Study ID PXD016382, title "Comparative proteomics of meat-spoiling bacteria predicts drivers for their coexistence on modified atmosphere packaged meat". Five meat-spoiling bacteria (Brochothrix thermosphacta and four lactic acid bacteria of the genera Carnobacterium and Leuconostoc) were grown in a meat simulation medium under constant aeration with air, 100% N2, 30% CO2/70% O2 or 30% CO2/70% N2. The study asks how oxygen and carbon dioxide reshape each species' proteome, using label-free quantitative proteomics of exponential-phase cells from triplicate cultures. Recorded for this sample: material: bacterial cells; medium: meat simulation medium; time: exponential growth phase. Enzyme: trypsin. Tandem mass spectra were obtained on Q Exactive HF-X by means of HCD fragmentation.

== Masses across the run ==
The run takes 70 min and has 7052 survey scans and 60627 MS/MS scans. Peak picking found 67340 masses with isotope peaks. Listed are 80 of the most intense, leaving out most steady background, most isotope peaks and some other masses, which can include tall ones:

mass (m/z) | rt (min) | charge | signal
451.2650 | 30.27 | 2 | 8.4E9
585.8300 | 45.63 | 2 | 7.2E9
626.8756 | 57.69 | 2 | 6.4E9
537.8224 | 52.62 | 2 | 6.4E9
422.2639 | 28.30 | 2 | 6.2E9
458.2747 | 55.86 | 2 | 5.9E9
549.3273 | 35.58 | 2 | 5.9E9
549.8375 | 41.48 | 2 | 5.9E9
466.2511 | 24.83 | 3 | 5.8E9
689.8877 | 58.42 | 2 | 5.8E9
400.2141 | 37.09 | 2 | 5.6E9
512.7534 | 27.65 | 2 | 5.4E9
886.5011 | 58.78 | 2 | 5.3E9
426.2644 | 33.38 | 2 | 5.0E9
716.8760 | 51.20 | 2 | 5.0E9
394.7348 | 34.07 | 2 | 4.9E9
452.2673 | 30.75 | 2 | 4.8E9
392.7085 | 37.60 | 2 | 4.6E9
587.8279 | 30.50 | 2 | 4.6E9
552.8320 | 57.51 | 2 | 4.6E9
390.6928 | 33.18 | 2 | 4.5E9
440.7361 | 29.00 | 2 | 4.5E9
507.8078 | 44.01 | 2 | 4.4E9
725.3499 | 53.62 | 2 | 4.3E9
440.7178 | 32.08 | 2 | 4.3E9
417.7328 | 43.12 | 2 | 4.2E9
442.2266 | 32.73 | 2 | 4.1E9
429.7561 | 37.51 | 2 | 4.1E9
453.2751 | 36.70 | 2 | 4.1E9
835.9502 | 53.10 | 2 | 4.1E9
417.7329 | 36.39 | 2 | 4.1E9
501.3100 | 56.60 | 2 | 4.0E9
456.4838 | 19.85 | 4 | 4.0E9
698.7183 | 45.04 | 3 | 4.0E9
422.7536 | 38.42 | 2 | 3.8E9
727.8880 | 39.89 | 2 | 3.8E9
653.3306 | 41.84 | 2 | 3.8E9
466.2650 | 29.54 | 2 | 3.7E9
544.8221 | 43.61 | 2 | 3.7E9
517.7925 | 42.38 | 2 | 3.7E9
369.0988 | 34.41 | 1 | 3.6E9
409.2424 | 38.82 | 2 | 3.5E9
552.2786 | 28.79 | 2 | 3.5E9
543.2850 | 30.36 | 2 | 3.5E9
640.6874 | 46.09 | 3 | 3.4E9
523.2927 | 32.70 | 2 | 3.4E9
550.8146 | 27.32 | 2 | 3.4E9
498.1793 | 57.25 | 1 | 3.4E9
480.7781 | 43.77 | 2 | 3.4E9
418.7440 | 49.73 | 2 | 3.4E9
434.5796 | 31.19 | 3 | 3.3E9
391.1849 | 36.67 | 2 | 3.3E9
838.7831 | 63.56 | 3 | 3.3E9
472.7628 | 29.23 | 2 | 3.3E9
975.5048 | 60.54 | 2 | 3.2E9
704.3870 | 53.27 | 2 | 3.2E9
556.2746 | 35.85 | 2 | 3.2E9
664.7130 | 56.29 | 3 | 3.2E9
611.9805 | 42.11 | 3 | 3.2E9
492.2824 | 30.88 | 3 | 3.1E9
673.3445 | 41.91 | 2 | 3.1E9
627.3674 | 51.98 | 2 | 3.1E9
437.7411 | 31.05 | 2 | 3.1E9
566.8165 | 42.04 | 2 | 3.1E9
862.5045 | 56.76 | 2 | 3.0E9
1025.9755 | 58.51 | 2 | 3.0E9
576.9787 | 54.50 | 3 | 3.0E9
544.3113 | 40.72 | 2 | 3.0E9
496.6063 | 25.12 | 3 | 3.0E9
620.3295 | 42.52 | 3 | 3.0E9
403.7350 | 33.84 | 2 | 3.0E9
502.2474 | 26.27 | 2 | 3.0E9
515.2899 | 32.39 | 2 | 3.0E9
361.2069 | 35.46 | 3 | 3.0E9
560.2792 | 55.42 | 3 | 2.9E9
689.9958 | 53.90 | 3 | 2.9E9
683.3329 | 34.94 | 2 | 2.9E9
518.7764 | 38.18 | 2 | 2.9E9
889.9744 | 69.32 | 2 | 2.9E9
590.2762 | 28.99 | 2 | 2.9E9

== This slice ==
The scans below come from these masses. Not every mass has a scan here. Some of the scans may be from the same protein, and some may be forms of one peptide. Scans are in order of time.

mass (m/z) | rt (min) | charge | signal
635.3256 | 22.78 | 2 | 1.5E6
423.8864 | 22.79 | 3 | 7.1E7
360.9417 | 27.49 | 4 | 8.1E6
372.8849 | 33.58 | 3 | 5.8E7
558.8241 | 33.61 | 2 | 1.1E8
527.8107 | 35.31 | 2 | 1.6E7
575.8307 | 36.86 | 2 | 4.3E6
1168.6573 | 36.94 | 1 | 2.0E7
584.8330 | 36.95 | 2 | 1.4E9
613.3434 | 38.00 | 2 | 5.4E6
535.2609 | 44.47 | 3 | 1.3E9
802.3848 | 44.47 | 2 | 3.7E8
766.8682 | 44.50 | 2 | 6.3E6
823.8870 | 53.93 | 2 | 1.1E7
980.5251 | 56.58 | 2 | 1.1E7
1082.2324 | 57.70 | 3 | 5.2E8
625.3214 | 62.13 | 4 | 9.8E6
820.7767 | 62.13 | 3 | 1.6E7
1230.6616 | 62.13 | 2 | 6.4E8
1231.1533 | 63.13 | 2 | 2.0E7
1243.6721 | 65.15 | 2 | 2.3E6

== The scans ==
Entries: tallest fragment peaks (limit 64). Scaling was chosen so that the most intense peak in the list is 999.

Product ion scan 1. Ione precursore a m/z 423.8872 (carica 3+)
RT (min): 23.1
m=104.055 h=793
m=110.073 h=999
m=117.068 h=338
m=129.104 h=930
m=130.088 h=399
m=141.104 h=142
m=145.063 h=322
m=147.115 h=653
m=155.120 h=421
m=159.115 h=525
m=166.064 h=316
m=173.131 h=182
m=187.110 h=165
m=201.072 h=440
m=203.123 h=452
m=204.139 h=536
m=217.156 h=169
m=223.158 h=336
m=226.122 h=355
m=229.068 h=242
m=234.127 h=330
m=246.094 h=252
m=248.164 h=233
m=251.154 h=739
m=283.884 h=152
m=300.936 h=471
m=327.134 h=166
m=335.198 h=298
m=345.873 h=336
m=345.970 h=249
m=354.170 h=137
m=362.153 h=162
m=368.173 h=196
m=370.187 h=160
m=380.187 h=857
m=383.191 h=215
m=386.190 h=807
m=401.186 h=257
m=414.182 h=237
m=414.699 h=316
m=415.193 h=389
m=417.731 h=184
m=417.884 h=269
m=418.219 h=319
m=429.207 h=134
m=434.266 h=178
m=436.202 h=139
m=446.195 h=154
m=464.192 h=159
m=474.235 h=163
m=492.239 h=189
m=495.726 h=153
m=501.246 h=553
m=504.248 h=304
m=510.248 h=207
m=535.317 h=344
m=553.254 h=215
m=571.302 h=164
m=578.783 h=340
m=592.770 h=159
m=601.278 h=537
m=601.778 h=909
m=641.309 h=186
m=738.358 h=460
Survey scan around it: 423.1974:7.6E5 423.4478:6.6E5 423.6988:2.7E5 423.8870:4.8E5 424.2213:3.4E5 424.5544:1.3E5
Proposed peptide: LHEMSHTVSTK
How sure: 0.99
Source protein: Chaperonin GroEL (groL, A0AB35G257)
Fragment annotation:
110.073 → immonium H
129.104 → y(1)-H2O+
386.190 → y(10)+++
104.055 → immonium M
251.154 → b(2)+
147.115 → y(1)+
501.246 → y(9)-H2O++
130.088 → y(1)-NH3+
535.317 → y(5)+
578.783 → y(10)++
223.158 → a(2)+
418.219 → p-H2O+++ iso1
335.198 → y(3)+
417.884 → p-H2O+++
248.164 → y(2)+
510.248 → y(9)++
368.173 → b(6)++
434.266 → y(4)+

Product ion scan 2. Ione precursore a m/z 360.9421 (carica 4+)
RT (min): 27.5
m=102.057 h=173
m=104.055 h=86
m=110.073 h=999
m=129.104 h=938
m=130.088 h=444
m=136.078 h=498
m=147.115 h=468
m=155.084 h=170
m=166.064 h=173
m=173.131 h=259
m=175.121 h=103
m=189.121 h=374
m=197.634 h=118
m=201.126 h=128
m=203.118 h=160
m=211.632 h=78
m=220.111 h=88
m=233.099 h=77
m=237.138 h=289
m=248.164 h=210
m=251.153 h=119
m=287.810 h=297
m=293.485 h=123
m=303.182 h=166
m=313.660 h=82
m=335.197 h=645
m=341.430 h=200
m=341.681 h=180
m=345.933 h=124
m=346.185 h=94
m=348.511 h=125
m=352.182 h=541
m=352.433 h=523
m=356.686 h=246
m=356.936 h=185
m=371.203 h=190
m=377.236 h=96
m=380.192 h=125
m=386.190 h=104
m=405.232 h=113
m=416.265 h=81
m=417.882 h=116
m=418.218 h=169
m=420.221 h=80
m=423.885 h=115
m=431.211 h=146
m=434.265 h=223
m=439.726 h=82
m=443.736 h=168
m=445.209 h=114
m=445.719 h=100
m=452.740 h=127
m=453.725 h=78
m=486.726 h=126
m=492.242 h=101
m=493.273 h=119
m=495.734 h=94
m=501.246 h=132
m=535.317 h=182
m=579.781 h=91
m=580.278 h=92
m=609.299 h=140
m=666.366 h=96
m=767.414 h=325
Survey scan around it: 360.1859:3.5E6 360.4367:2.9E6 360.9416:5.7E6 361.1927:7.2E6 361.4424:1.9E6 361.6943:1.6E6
Relative to scan 1, this peptide measures about 171.10 Da heavier. Recurring here: scan 1's y(1)+, y(2)+, y(3)+, y(4)+, y(5)+ and y(10)+++. Moved by the same mass, divided by the ion's charge: scan 1's b(6)++ to 453.725 (b(7)++ here).
Proposed peptide: (+43.01)-KLHEMSHTVSTK
How sure: 0.85
Could also be: something unlisted (confidence 0.15)
Source protein: Chaperonin GroEL (groL, A0AB35G257)
Fragment annotation:
110.073 → immonium H
129.104 → y(1)-H2O+
335.197 → y(3)+
147.115 → y(1)+
130.088 → y(1)-NH3+
356.686 → p-NH3++++
434.265 → y(4)+
248.164 → y(2)+
371.203 → y(7)-H2O++
356.936 → p-NH3++++ iso1
535.317 → y(5)+
102.057 → immonium E
203.118 → b(3)-NH3++
501.246 → y(9)-H2O++
423.885 → y(11)+++
445.209 → b(7)-NH3++
405.232 → b(3)-NH3+
386.190 → y(10)+++
495.734 → b(8)-NH3++
104.055 → immonium M
453.725 → b(7)++
211.632 → b(3)++

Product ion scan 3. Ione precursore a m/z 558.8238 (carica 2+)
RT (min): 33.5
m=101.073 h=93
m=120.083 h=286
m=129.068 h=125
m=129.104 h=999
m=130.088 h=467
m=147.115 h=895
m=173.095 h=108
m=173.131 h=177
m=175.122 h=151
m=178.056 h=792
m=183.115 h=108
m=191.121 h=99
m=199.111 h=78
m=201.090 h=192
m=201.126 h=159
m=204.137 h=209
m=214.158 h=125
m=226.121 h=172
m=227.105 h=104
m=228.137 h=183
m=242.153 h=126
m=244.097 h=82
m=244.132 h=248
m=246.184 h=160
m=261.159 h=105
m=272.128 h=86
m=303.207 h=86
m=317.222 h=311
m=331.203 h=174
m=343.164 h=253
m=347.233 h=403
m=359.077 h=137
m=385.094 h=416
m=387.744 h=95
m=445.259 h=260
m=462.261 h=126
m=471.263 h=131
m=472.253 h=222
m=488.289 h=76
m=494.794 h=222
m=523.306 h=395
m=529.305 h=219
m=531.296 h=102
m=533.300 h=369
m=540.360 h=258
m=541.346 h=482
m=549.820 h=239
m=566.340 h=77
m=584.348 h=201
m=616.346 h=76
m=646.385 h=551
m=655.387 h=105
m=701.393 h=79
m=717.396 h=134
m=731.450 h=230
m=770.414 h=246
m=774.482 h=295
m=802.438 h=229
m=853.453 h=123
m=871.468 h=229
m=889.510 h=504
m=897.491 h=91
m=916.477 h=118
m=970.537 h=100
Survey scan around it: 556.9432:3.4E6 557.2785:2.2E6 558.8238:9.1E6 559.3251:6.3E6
Proposed peptide: AGVDKLADTVK
How sure: 0.99
Source protein: Chaperonin GroEL (groL, A0AB35G257)
Fragment annotation:
129.104 → y(1)-H2O+
147.115 → y(1)+
646.385 → y(6)+
889.510 → y(8)+
130.088 → y(1)-NH3+
347.233 → y(3)+
523.306 → y(10)++
533.300 → y(5)+
774.482 → y(7)+
445.259 → y(8)++
343.164 → b(4)+
244.132 → int. DK
770.414 → b(8)+
549.820 → p-H2O++
871.468 → b(9)+
494.794 → y(9)++
584.348 → b(6)+
228.137 → b(3)+
246.184 → y(2)+
471.263 → b(5)+
462.261 → y(4)+
129.068 → b(2)+
853.453 → b(9)-H2O+
655.387 → b(7)+
970.537 → b(10)+
387.744 → y(7)++
101.073 → a(2)+
272.128 → int. GVD
566.340 → b(6)-H2O+
Likely also present: VTNWQQVGGK, charge 2, m/z 558.80; its peaks: b(2)+ 201.126, y(2)+ 204.137, y(3)+ 261.159, y(5)+ 488.289, y(6)+ 616.346, y(8)+ 916.477

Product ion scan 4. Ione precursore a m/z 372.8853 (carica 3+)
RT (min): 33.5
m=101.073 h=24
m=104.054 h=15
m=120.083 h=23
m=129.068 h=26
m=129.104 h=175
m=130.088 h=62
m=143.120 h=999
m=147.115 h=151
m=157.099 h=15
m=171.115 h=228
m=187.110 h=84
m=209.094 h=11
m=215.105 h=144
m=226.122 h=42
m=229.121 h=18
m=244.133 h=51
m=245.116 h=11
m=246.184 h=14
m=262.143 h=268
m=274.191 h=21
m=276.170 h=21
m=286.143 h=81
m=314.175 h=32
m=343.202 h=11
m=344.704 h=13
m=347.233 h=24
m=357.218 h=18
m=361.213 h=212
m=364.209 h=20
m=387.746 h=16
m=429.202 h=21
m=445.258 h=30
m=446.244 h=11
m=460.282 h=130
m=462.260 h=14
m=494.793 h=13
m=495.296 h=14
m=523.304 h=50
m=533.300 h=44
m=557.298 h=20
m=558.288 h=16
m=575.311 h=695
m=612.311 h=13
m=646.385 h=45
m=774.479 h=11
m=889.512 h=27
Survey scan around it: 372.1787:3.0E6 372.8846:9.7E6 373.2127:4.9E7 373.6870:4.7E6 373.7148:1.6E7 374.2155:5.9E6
Same neutral mass as scan 3, at another charge and at about the same time. The peaks in common include that scan's y(5)+, y(6)+, y(7)+, y(7)++, y(8)+, y(8)++, y(9)++ and y(10)++.
Proposed peptide: AGVDKLADTVK
How sure: 0.90
Source protein: Chaperonin GroEL (groL, A0AB35G257)
Fragment annotation:
129.104 → y(1)-H2O+
147.115 → y(1)+
130.088 → y(1)-NH3+
523.304 → y(10)++
646.385 → y(6)+
533.300 → y(5)+
445.258 → y(8)++
889.512 → y(8)+
129.068 → b(2)+
347.233 → y(3)+
101.073 → a(2)+
387.746 → y(7)++
462.260 → y(4)+
495.296 → y(9)++ iso1
246.184 → y(2)+
494.793 → y(9)++
774.479 → y(7)+

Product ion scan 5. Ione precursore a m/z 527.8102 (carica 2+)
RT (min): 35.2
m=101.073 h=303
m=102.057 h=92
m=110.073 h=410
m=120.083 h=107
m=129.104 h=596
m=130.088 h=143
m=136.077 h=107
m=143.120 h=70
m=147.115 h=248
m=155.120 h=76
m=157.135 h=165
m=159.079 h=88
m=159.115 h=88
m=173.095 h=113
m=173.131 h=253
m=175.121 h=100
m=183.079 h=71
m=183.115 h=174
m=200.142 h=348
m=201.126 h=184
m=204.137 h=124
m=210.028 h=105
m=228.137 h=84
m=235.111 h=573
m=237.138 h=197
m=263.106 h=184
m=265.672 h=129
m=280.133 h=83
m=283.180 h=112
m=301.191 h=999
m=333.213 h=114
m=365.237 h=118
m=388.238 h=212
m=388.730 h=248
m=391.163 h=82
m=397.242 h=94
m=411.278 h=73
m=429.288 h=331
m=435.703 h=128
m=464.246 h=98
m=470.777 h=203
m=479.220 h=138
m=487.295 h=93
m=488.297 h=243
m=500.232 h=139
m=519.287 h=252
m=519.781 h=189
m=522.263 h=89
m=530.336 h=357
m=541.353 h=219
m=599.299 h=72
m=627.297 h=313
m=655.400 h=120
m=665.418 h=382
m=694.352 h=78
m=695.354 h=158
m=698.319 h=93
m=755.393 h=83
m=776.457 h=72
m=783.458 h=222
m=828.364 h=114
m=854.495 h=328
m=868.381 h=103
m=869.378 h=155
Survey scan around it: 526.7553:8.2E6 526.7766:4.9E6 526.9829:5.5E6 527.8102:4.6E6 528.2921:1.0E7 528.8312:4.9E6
Proposed peptide: VTAGANPVGIR
How sure: 0.80
Could also be: something unlisted (confidence 0.20)
Source protein: Chaperonin GroEL (groL, A0AB35G257), if the peptide is right
Fragment annotation:
854.495 → y(9)+
173.131 → a(2)+
783.458 → y(8)+
541.353 → y(5)+
201.126 → b(2)+
183.115 → b(2)-H2O+
655.400 → y(6)+
175.121 → y(1)+

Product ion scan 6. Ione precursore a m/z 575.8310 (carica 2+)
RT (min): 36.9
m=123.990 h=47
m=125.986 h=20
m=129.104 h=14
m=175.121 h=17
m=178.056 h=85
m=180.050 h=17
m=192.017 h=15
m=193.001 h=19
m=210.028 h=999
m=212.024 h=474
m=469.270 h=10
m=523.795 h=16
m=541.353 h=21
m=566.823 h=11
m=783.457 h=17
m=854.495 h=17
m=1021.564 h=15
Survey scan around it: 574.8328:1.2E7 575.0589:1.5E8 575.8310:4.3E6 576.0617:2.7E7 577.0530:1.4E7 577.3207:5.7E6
Proposed peptide: NVT(-18.01)AGANPVGIR
How sure: 0.40
Could also be: something unlisted (confidence 0.60)
Source protein: Chaperonin GroEL (groL, A0AB35G257), if the peptide is right
Fragment annotation:
541.353 → y(5)+
783.457 → y(8)+
175.121 → y(1)+
854.495 → y(9)+
566.823 → p-H2O++
469.270 → y(10)++

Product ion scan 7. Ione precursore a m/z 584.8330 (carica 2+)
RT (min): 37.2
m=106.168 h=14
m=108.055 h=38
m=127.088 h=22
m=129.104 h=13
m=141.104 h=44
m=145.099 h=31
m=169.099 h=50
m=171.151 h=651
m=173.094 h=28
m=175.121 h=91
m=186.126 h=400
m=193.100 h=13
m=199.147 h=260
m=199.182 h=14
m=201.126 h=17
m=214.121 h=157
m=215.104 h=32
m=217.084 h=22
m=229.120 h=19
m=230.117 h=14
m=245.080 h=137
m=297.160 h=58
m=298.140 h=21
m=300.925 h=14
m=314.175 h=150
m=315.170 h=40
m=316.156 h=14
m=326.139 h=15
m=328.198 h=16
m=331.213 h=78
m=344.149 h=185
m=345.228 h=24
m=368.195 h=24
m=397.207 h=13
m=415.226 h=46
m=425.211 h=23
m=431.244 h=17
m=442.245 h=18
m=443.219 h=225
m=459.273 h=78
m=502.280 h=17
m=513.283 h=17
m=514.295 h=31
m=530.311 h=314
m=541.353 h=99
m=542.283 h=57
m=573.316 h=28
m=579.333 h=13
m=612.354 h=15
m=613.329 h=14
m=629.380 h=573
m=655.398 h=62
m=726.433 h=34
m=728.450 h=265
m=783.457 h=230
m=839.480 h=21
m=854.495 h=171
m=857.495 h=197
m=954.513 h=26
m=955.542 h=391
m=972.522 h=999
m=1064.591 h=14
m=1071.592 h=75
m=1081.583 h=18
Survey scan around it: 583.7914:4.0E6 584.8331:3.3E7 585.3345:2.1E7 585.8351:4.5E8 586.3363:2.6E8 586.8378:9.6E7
Proposed peptide: NVTAGANPVGIR
How sure: 0.99
Source protein: Chaperonin GroEL (groL, A0AB35G257)
Fragment annotation:
186.126 → a(2)+
955.542 → y(10)+
783.457 → y(8)+
854.495 → y(9)+
214.121 → b(2)+
541.353 → y(5)+
175.121 → y(1)+
655.398 → y(6)+
297.160 → b(3)-H2O+
315.170 → b(3)+
726.433 → y(7)+
368.195 → b(4)-H2O+
345.228 → y(3)+
298.140 → b(3)-NH3+
328.198 → y(6)++
230.117 → int. TAG

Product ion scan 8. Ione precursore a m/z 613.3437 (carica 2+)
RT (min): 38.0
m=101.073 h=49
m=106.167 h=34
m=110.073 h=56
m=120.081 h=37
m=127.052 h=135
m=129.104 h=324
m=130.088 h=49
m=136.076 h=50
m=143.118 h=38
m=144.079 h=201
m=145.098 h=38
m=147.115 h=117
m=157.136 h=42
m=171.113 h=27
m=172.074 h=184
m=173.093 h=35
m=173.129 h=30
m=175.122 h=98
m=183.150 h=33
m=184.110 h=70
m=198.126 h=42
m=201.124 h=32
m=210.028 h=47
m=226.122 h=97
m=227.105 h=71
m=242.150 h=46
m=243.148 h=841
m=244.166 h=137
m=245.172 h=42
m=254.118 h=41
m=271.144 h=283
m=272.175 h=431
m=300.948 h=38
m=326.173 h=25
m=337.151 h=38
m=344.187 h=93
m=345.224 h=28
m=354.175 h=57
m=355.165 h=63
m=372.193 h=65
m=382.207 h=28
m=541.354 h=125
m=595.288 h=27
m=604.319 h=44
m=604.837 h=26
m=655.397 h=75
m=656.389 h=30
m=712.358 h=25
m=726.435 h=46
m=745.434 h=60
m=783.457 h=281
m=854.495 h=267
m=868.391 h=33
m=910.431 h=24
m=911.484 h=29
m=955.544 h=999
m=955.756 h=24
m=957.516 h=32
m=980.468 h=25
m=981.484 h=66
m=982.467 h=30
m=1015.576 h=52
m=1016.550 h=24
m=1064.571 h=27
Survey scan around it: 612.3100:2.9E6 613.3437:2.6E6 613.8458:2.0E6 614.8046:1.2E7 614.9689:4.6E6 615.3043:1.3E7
Against scan 7, this peptide measures about 57.02 Da heavier. Recurring here: that scan's y(1)+, y(5)+, y(6)+, y(7)+, y(8)+, y(9)+ and y(10)+. Shifted by that mass: that scan's b(2)+ to 271.144, b(3)+ to 372.193.
Proposed peptide: (+57.02)-NVTAGANPVGIR
How sure: 0.85
Could also be: something unlisted (confidence 0.15)
Source protein: Chaperonin GroEL (groL, A0AB35G257)
Fragment annotation:
955.544 → y(10)+
243.148 → a(2)+
271.144 → b(2)+
783.457 → y(8)+
854.495 → y(9)+
144.079 → a(1)+
172.074 → b(1)+
541.354 → y(5)+
175.122 → y(1)+
655.397 → y(6)+
372.193 → b(3)+
355.165 → b(3)-NH3+
726.435 → y(7)+
254.118 → b(2)-NH3+
145.098 → int. TA-CO
143.118 → int. GI-CO
173.093 → int. TA
171.113 → int. GI
604.837 → p-NH3++

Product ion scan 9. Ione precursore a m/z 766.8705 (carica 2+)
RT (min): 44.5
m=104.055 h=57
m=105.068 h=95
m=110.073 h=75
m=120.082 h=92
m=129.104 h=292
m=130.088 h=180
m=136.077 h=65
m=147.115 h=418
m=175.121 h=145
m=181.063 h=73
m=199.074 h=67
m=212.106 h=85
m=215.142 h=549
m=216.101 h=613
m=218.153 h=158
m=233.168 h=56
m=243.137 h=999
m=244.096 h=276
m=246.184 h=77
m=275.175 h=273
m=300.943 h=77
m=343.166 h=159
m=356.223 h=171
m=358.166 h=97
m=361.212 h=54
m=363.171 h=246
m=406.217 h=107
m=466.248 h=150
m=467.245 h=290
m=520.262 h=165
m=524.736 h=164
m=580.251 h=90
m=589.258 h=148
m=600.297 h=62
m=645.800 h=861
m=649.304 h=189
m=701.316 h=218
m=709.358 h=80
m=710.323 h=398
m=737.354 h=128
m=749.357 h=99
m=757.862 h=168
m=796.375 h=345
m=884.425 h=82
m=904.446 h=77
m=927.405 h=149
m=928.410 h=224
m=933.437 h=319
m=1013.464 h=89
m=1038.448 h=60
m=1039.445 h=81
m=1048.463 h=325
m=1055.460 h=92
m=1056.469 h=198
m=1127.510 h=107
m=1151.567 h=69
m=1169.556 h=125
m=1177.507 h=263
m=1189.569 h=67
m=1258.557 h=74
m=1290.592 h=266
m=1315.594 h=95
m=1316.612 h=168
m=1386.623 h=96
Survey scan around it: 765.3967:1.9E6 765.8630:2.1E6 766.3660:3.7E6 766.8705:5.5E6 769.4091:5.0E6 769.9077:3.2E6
Proposed peptide: IELEDHFENMGAK
How sure: 0.99
Source protein: Chaperonin GroEL (groL, A0AB35G257)
Fragment annotation:
243.137 → b(2)+
645.800 → y(11)++
216.101 → int. EN-CO
215.142 → a(2)+
147.115 → y(1)+
710.323 → y(12)++
796.375 → y(7)+
1048.463 → y(9)+
933.437 → y(8)+
129.104 → y(1)-H2O+
244.096 → int. EN
275.175 → y(3)+
1290.592 → y(11)+
1177.507 → y(10)+
701.316 → y(12)-H2O++
649.304 → y(6)+
130.088 → y(1)-NH3+
356.223 → b(3)+
757.862 → p-H2O++
520.262 → y(5)+
524.736 → y(9)++
218.153 → y(2)+
589.258 → y(10)++
737.354 → b(6)+
406.217 → y(4)+
1127.510 → b(9)+
358.166 → int. LED
1386.623 → b(12)+
120.082 → immonium F
580.251 → y(10)-H2O++
1013.464 → b(8)+
884.425 → b(7)+
709.358 → a(6)+
110.073 → immonium H
1258.557 → b(10)+
600.297 → b(5)+
104.055 → immonium M

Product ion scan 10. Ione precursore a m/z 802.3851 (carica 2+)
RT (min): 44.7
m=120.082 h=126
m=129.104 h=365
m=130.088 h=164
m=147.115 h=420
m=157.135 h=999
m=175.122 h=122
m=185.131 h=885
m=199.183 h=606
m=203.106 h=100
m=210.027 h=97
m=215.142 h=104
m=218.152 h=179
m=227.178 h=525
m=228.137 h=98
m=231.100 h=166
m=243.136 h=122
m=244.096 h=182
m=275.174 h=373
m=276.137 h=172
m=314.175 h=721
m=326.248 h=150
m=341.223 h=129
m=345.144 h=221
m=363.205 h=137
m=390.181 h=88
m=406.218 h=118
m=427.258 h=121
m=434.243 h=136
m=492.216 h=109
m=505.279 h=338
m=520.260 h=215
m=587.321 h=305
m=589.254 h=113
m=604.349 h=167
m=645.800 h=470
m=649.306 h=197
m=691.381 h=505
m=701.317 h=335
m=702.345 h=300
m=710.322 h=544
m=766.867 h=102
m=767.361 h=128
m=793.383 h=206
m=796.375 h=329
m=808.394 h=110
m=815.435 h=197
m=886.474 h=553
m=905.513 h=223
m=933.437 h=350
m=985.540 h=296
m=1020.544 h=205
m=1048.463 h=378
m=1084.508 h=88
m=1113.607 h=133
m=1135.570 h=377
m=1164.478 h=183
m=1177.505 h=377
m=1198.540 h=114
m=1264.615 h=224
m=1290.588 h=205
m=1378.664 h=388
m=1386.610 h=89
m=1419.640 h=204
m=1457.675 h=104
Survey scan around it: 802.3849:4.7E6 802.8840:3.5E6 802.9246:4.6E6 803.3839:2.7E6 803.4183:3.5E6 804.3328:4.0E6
Relative to scan 9, this peptide measures about 71.03 Da heavier. Recurring here: scan 9's y(7)+, y(8)+, y(9)+, y(10)+, y(10)++, y(11)+, y(11)++ and y(12)++. Moved by the same mass: scan 9's b(2)+ to 314.175 (b(3)+ here), b(3)+ to 427.258 (b(4)+ here), b(6)+ to 808.394 (b(7)+ here), b(8)+ to 1084.508 (b(9)+ here), b(9)+ to 1198.540 (b(10)+ here).
Proposed peptide: AIELEDHFENMGAK
How sure: 0.99
Source protein: Chaperonin GroEL (groL, A0AB35G257)
Fragment annotation:
157.135 → a(2)+
185.131 → b(2)+
314.175 → b(3)+
710.322 → y(12)++
645.800 → y(11)++
147.115 → y(1)+
1048.463 → y(9)+
1177.505 → y(10)+
275.174 → y(3)+
129.104 → y(1)-H2O+
933.437 → y(8)+
701.317 → y(12)-H2O++
796.375 → y(7)+
520.260 → y(5)+
793.383 → p-H2O++
1290.588 → y(11)+
1419.640 → y(12)+
649.306 → y(6)+
244.096 → int. EN
218.152 → y(2)+
130.088 → y(1)-NH3+
120.082 → immonium F
243.136 → int. IE
427.258 → b(4)+
406.218 → y(4)+
1198.540 → b(10)+
589.254 → y(10)++
808.394 → b(7)+
215.142 → int. IE-CO
766.867 → y(13)++
1386.610 → b(12)+
390.181 → y(7)-NH3++
1084.508 → b(9)+
Likely also present: TENFQVAIDGPASAGK, charge 2, m/z 802.91; its peaks: b(2)+ 231.100, b(3)+ 345.144, b(4)+ 492.216, y(7)+ 587.321, y(8)+ 702.345, y(9)+ 815.435, y(10)+ 886.474, y(11)+ 985.540, y(12)+ 1113.607

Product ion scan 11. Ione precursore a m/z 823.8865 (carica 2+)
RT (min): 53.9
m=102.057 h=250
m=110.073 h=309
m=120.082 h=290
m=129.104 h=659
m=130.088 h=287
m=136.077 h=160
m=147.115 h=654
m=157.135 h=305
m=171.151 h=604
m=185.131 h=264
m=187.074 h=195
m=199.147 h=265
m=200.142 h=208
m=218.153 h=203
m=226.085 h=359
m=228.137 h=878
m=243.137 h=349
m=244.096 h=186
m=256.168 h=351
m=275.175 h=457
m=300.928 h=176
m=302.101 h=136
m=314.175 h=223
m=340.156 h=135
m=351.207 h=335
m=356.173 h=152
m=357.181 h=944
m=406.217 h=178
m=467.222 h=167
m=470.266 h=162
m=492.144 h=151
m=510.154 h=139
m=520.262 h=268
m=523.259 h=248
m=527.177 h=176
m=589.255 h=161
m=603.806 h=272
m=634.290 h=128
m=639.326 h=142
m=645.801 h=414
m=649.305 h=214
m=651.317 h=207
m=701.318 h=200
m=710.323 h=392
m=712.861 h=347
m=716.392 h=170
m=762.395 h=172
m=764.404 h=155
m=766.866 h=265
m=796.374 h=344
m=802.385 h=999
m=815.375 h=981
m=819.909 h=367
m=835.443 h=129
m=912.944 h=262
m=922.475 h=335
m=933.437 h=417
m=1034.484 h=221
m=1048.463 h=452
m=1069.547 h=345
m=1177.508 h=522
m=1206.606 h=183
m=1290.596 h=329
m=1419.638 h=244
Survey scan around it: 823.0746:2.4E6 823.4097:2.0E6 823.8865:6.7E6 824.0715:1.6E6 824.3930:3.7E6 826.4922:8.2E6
Against scan 10, the neutral mass is about 43.00 Da heavier. The peaks in common include that scan's y(9)+, y(10)+, y(10)++, y(11)+, y(11)++, y(12)+, y(12)++ and y(13)++. Moved by the same mass: scan 10's b(2)+ to 228.137, b(3)+ to 357.181, b(4)+ to 470.266.
Proposed peptide: (+43.01)-AIELEDHFENMGAK
How sure: 0.90
Source protein: Chaperonin GroEL (groL, A0AB35G257)
Fragment annotation:
815.375 → p-NH3++
357.181 → b(3)+
228.137 → b(2)+
129.104 → y(1)-H2O+
147.115 → y(1)+
1177.508 → y(10)+
275.175 → y(3)+
1048.463 → y(9)+
933.437 → y(8)+
645.801 → y(11)++
710.323 → y(12)++
226.085 → int. EN-H2O
243.137 → int. IE
796.374 → y(7)+
1290.596 → y(11)+
110.073 → immonium H
120.082 → immonium F
130.088 → y(1)-NH3+
520.262 → y(5)+
766.866 → y(13)++
102.057 → immonium E
1419.638 → y(12)+
649.305 → y(6)+
200.142 → a(2)+
218.153 → y(2)+
701.318 → y(12)-H2O++
244.096 → int. EN
406.217 → y(4)+
467.222 → y(8)++
470.266 → b(4)+
589.255 → y(10)++

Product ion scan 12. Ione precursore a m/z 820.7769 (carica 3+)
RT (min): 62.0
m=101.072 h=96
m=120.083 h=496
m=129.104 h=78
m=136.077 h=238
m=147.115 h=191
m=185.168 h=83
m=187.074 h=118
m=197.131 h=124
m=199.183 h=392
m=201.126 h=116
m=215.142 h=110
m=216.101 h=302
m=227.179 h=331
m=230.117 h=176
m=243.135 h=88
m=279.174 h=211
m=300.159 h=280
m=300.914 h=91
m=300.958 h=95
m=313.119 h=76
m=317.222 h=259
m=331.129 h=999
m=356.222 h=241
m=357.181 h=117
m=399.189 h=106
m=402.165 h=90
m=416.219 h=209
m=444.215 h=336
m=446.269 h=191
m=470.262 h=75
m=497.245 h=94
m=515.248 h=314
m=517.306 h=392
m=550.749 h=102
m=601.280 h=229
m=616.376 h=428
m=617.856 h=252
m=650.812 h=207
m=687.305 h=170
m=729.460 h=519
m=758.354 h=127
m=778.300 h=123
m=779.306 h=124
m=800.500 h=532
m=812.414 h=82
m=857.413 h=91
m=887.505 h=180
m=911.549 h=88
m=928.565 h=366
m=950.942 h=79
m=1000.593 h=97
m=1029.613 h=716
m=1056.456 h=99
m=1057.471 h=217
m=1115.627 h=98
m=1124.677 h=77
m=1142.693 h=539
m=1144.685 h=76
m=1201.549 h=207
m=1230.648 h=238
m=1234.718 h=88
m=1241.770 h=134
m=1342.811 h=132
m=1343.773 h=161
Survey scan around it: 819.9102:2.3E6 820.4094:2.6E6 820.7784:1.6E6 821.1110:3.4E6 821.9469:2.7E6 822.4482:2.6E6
Proposed peptide: TNDIAGDGTTTATVLTQAIVAEGLK
How sure: 0.99
Source protein: Chaperonin GroEL (groL, A0AB35G257)
Fragment annotation:
331.129 → b(3)+
1029.613 → y(10)+
1142.693 → y(11)+
800.500 → y(8)+
729.460 → y(7)+
616.376 → y(6)+
517.306 → y(5)+
928.565 → y(9)+
444.215 → b(4)+
515.248 → b(5)+
216.101 → b(2)+
300.159 → int. DIA
317.222 → y(3)+
416.219 → a(4)+
1201.549 → b(13)-H2O+
147.115 → y(1)+
446.269 → y(4)+
887.505 → y(18)++
230.117 → int. TQ
687.305 → b(7)+
1241.770 → y(12)+
1342.811 → y(13)+
197.131 → int. LT-H2O
187.074 → int. EG
357.181 → int. DIAG
201.126 → int. TV
215.142 → int. LT
101.072 → immonium Q
497.245 → b(5)-H2O+
129.104 → y(1)-H2O+
1124.677 → y(11)-H2O+
313.119 → b(3)-H2O+

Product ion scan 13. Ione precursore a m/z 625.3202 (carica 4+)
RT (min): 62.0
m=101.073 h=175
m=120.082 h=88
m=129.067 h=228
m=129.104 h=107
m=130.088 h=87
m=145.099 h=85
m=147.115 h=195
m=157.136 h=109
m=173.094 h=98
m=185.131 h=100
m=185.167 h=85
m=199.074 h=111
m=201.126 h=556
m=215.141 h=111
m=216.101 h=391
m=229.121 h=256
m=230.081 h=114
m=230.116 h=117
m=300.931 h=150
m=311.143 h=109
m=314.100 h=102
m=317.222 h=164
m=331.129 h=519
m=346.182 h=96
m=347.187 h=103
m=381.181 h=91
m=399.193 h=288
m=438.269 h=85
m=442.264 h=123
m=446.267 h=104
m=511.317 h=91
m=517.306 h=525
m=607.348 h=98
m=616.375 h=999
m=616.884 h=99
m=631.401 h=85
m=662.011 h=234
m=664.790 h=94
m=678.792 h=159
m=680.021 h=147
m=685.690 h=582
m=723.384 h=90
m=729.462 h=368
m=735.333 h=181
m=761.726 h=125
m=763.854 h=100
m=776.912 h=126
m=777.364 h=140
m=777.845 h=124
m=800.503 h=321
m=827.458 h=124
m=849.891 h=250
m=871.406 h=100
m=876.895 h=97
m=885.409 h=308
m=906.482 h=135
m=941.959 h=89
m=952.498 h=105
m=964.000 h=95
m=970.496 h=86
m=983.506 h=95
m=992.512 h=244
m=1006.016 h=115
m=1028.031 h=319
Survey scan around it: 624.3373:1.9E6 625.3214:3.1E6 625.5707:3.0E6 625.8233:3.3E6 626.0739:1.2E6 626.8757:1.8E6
Proposed peptide: unassigned

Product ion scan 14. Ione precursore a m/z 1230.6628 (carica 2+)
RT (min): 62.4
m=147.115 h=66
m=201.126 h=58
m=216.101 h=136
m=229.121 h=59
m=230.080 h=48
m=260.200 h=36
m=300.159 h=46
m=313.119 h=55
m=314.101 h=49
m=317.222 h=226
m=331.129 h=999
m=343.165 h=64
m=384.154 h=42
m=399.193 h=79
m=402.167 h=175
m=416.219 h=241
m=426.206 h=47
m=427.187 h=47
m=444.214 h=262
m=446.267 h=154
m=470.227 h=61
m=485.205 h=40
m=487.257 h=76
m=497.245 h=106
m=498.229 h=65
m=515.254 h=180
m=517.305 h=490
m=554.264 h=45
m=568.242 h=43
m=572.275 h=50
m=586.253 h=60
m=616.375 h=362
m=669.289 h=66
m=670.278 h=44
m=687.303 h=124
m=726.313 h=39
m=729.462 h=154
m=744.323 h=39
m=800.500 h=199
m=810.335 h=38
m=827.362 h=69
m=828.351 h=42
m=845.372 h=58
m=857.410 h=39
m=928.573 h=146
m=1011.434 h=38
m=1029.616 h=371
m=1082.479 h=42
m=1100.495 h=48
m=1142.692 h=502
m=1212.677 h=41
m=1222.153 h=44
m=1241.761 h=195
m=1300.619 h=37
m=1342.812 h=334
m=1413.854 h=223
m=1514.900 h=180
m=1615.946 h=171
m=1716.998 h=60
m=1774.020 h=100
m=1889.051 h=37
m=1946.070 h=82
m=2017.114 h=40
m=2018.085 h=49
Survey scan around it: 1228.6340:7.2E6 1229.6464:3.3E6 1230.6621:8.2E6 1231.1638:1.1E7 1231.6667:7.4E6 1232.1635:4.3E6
Same neutral mass as scan 12, in a different charge state and at about the same time. Shared peaks include that scan's y(5)+, y(6)+, y(7)+, y(8)+, y(10)+, y(11)+, y(12)+ and y(13)+.
Proposed peptide: TNDIAGDGTTTATVLTQAIVAEGLK
How sure: 0.99
Source protein: Chaperonin GroEL (groL, A0AB35G257)
Fragment annotation:
331.129 → b(3)+
1142.692 → y(11)+
517.305 → y(5)+
1029.616 → y(10)+
616.375 → y(6)+
1342.812 → y(13)+
444.214 → b(4)+
416.219 → a(4)+
317.222 → y(3)+
1413.854 → y(14)+
800.500 → y(8)+
1241.761 → y(12)+
515.254 → b(5)+
1514.900 → y(15)+
1615.946 → y(16)+
446.267 → y(4)+
729.462 → y(7)+
216.101 → b(2)+
687.303 → b(7)+
497.245 → b(5)-H2O+
1774.020 → y(18)+
1946.070 → y(20)+
487.257 → a(5)+
827.362 → b(9)-H2O+
147.115 → y(1)+
669.289 → b(7)-H2O+
498.229 → b(5)-NH3+
343.165 → int. NDI
1716.998 → y(17)+
229.121 → int. DI
845.372 → b(9)+
201.126 → int. TV
313.119 → b(3)-H2O+
572.275 → b(6)+
314.101 → b(3)-NH3+
230.080 → int. ND
1100.495 → b(12)-H2O+
426.206 → b(4)-H2O+
427.187 → b(4)-NH3+
300.159 → int. DIA
554.264 → b(6)-H2O+
670.278 → b(7)-NH3+
1222.153 → p-NH3++
828.351 → b(9)-NH3+
2017.114 → y(21)+
726.313 → b(8)-H2O+
744.323 → b(8)+
1300.619 → b(14)-H2O+
1889.051 → y(19)+
260.200 → y(2)+

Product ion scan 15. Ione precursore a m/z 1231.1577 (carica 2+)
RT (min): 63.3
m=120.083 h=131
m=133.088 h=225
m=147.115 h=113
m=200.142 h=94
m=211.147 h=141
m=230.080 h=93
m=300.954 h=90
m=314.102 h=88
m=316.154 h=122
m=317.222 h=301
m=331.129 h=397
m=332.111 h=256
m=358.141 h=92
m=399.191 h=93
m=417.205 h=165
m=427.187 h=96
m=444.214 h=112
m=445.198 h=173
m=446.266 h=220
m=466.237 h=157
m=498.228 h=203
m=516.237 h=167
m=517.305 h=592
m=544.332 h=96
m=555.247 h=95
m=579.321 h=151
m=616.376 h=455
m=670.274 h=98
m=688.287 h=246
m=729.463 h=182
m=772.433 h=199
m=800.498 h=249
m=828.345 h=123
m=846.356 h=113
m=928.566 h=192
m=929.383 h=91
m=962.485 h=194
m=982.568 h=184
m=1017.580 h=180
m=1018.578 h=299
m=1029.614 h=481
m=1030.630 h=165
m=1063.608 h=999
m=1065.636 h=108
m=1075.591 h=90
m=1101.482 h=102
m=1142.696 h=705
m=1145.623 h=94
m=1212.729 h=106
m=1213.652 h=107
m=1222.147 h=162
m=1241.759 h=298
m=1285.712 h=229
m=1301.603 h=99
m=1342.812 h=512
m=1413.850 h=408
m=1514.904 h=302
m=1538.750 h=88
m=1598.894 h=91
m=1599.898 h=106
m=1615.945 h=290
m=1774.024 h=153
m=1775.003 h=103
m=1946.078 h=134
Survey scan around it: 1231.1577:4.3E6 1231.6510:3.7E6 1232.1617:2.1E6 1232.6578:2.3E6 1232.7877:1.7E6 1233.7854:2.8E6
Relative to scan 14, this peptide measures about 0.99 Da heavier. Recurring here: that scan's y(11)+, y(12)+, y(13)+, y(14)+, y(15)+, y(16)+, y(18)+ and y(20)+. Moved by the same mass: that scan's b(3)+ to 332.111, b(4)+ to 445.198, b(5)+ to 516.237, b(7)+ to 688.287, b(9)+ to 846.356.
Proposed peptide: TN(+0.98)DIAGDGTTTATVLTQAIVAEGLK
How sure: 0.95
Source protein: Chaperonin GroEL (groL, A0AB35G257)
Fragment annotation:
1142.696 → y(11)+
517.305 → y(5)+
1342.812 → y(13)+
1029.614 → y(10)+
616.376 → y(6)+
1413.850 → y(14)+
331.129 → int. GDGT
1514.904 → y(15)+
317.222 → y(3)+
1241.759 → y(12)+
1615.945 → y(16)+
332.111 → b(3)+
800.498 → y(8)+
688.287 → b(7)+
446.266 → y(4)+
498.228 → b(5)-H2O+
928.566 → y(9)+
729.463 → y(7)+
445.198 → b(4)+
516.237 → b(5)+
417.205 → a(4)+
1222.147 → p-H2O++
1774.024 → y(18)+
1946.078 → y(20)+
828.345 → b(9)-H2O+
147.115 → y(1)+
846.356 → b(9)+
1101.482 → b(12)-H2O+
1301.603 → b(14)-H2O+
670.274 → b(7)-H2O+
427.187 → b(4)-H2O+
555.247 → b(6)-H2O+
230.080 → int. GDG
314.102 → b(3)-H2O+

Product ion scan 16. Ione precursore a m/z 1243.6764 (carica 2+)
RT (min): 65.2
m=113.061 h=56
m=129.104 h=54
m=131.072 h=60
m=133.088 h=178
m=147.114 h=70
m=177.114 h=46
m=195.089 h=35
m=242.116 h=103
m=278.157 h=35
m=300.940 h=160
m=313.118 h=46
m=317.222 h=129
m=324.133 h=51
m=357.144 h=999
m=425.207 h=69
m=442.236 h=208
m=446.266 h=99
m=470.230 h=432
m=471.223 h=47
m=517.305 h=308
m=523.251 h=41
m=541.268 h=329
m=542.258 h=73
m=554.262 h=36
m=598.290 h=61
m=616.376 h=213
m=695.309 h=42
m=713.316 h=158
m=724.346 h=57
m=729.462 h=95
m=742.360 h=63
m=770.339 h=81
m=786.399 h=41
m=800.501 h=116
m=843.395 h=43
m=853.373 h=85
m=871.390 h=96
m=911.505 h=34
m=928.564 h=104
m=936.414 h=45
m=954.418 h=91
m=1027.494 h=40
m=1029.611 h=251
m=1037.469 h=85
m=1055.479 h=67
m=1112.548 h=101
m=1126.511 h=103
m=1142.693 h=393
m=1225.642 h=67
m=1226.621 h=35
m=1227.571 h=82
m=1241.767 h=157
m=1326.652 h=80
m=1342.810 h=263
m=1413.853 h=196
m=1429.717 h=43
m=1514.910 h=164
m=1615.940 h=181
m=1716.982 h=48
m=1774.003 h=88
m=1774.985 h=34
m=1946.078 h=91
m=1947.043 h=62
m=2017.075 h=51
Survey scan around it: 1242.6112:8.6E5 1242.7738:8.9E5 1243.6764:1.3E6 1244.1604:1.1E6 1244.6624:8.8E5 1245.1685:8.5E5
Compared with scan 14, the neutral mass is about 26.03 Da heavier. The peaks in common include scan 14's y(13)+, y(14)+, y(15)+, y(16)+, y(17)+, y(18)+, y(20)+ and y(21)+. Moved by the same mass: that scan's b(4)+ to 470.230, b(5)+ to 541.268, b(6)+ to 598.290, b(7)+ to 713.316, b(8)+ to 770.339.
Proposed peptide: (+26.02)-TNDIAGDGTTTATVLTQAIVAEGLK
How sure: 0.85
Could also be: something unlisted (confidence 0.15)
Source protein: Chaperonin GroEL (groL, A0AB35G257)
Fragment annotation:
357.144 → b(3)+
470.230 → b(4)+
1142.693 → y(11)+
541.268 → b(5)+
517.305 → y(5)+
1342.810 → y(13)+
1029.611 → y(10)+
616.376 → y(6)+
442.236 → a(4)+
1413.853 → y(14)+
1615.940 → y(16)+
1514.910 → y(15)+
713.316 → b(7)+
1241.767 → y(12)+
317.222 → y(3)+
800.501 → y(8)+
928.564 → y(9)+
1126.511 → b(12)-H2O+
242.116 → b(2)+
446.266 → y(4)+
871.390 → b(9)+
729.462 → y(7)+
954.418 → b(10)-H2O+
1946.078 → y(20)+
1774.003 → y(18)+
853.373 → b(9)-H2O+
1227.571 → b(13)-H2O+
770.339 → b(8)+
1326.652 → b(14)-H2O+
147.114 → y(1)+
1055.479 → b(11)-H2O+
598.290 → b(6)+
129.104 → y(1)-H2O+
2017.075 → y(21)+
1716.982 → y(17)+
843.395 → a(9)+
695.309 → b(7)-H2O+
523.251 → b(5)-H2O+

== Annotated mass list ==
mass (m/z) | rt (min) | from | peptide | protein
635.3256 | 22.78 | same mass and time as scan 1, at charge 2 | LHEMSHTVSTK | groL
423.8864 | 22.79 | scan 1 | LHEMSHTVSTK | groL
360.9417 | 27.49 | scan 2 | (+43.01)-KLHEMSHTVSTK | groL
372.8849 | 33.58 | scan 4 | AGVDKLADTVK | groL
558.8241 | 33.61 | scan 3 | AGVDKLADTVK | groL
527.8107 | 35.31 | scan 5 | VTAGANPVGIR (uncertain) | groL, if the peptide is right
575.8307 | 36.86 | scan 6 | NVT(-18.01)AGANPVGIR (only a guess) | groL, if the peptide is right
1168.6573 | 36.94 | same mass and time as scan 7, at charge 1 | NVTAGANPVGIR | groL
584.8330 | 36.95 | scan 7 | NVTAGANPVGIR | groL
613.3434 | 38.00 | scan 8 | (+57.02)-NVTAGANPVGIR | groL
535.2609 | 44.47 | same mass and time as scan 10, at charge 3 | AIELEDHFENMGAK | groL
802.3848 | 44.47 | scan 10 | AIELEDHFENMGAK | groL
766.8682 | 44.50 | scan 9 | IELEDHFENMGAK | groL
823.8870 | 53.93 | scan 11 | (+43.01)-AIELEDHFENMGAK | groL
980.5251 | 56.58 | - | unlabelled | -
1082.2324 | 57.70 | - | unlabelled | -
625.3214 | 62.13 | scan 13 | unlabelled | -
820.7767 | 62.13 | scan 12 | TNDIAGDGTTTATVLTQAIVAEGLK | groL
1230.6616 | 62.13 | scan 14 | TNDIAGDGTTTATVLTQAIVAEGLK | groL
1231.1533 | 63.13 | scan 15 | TN(+0.98)DIAGDGTTTATVLTQAIVAEGLK | groL
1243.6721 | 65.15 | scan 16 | (+26.02)-TNDIAGDGTTTATVLTQAIVAEGLK | groL

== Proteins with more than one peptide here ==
- Scans 1, 2, 3, 4, 7, 8, 9, 10, 11, 12, 14, 15 and 16: 7 peptides of Chaperonin GroEL (groL, A0AB35G257). These scans cover residues 17-27, 58-71, 80-116 and 129-140 of its 539 residues. Scans 5 and 6 may belong here too.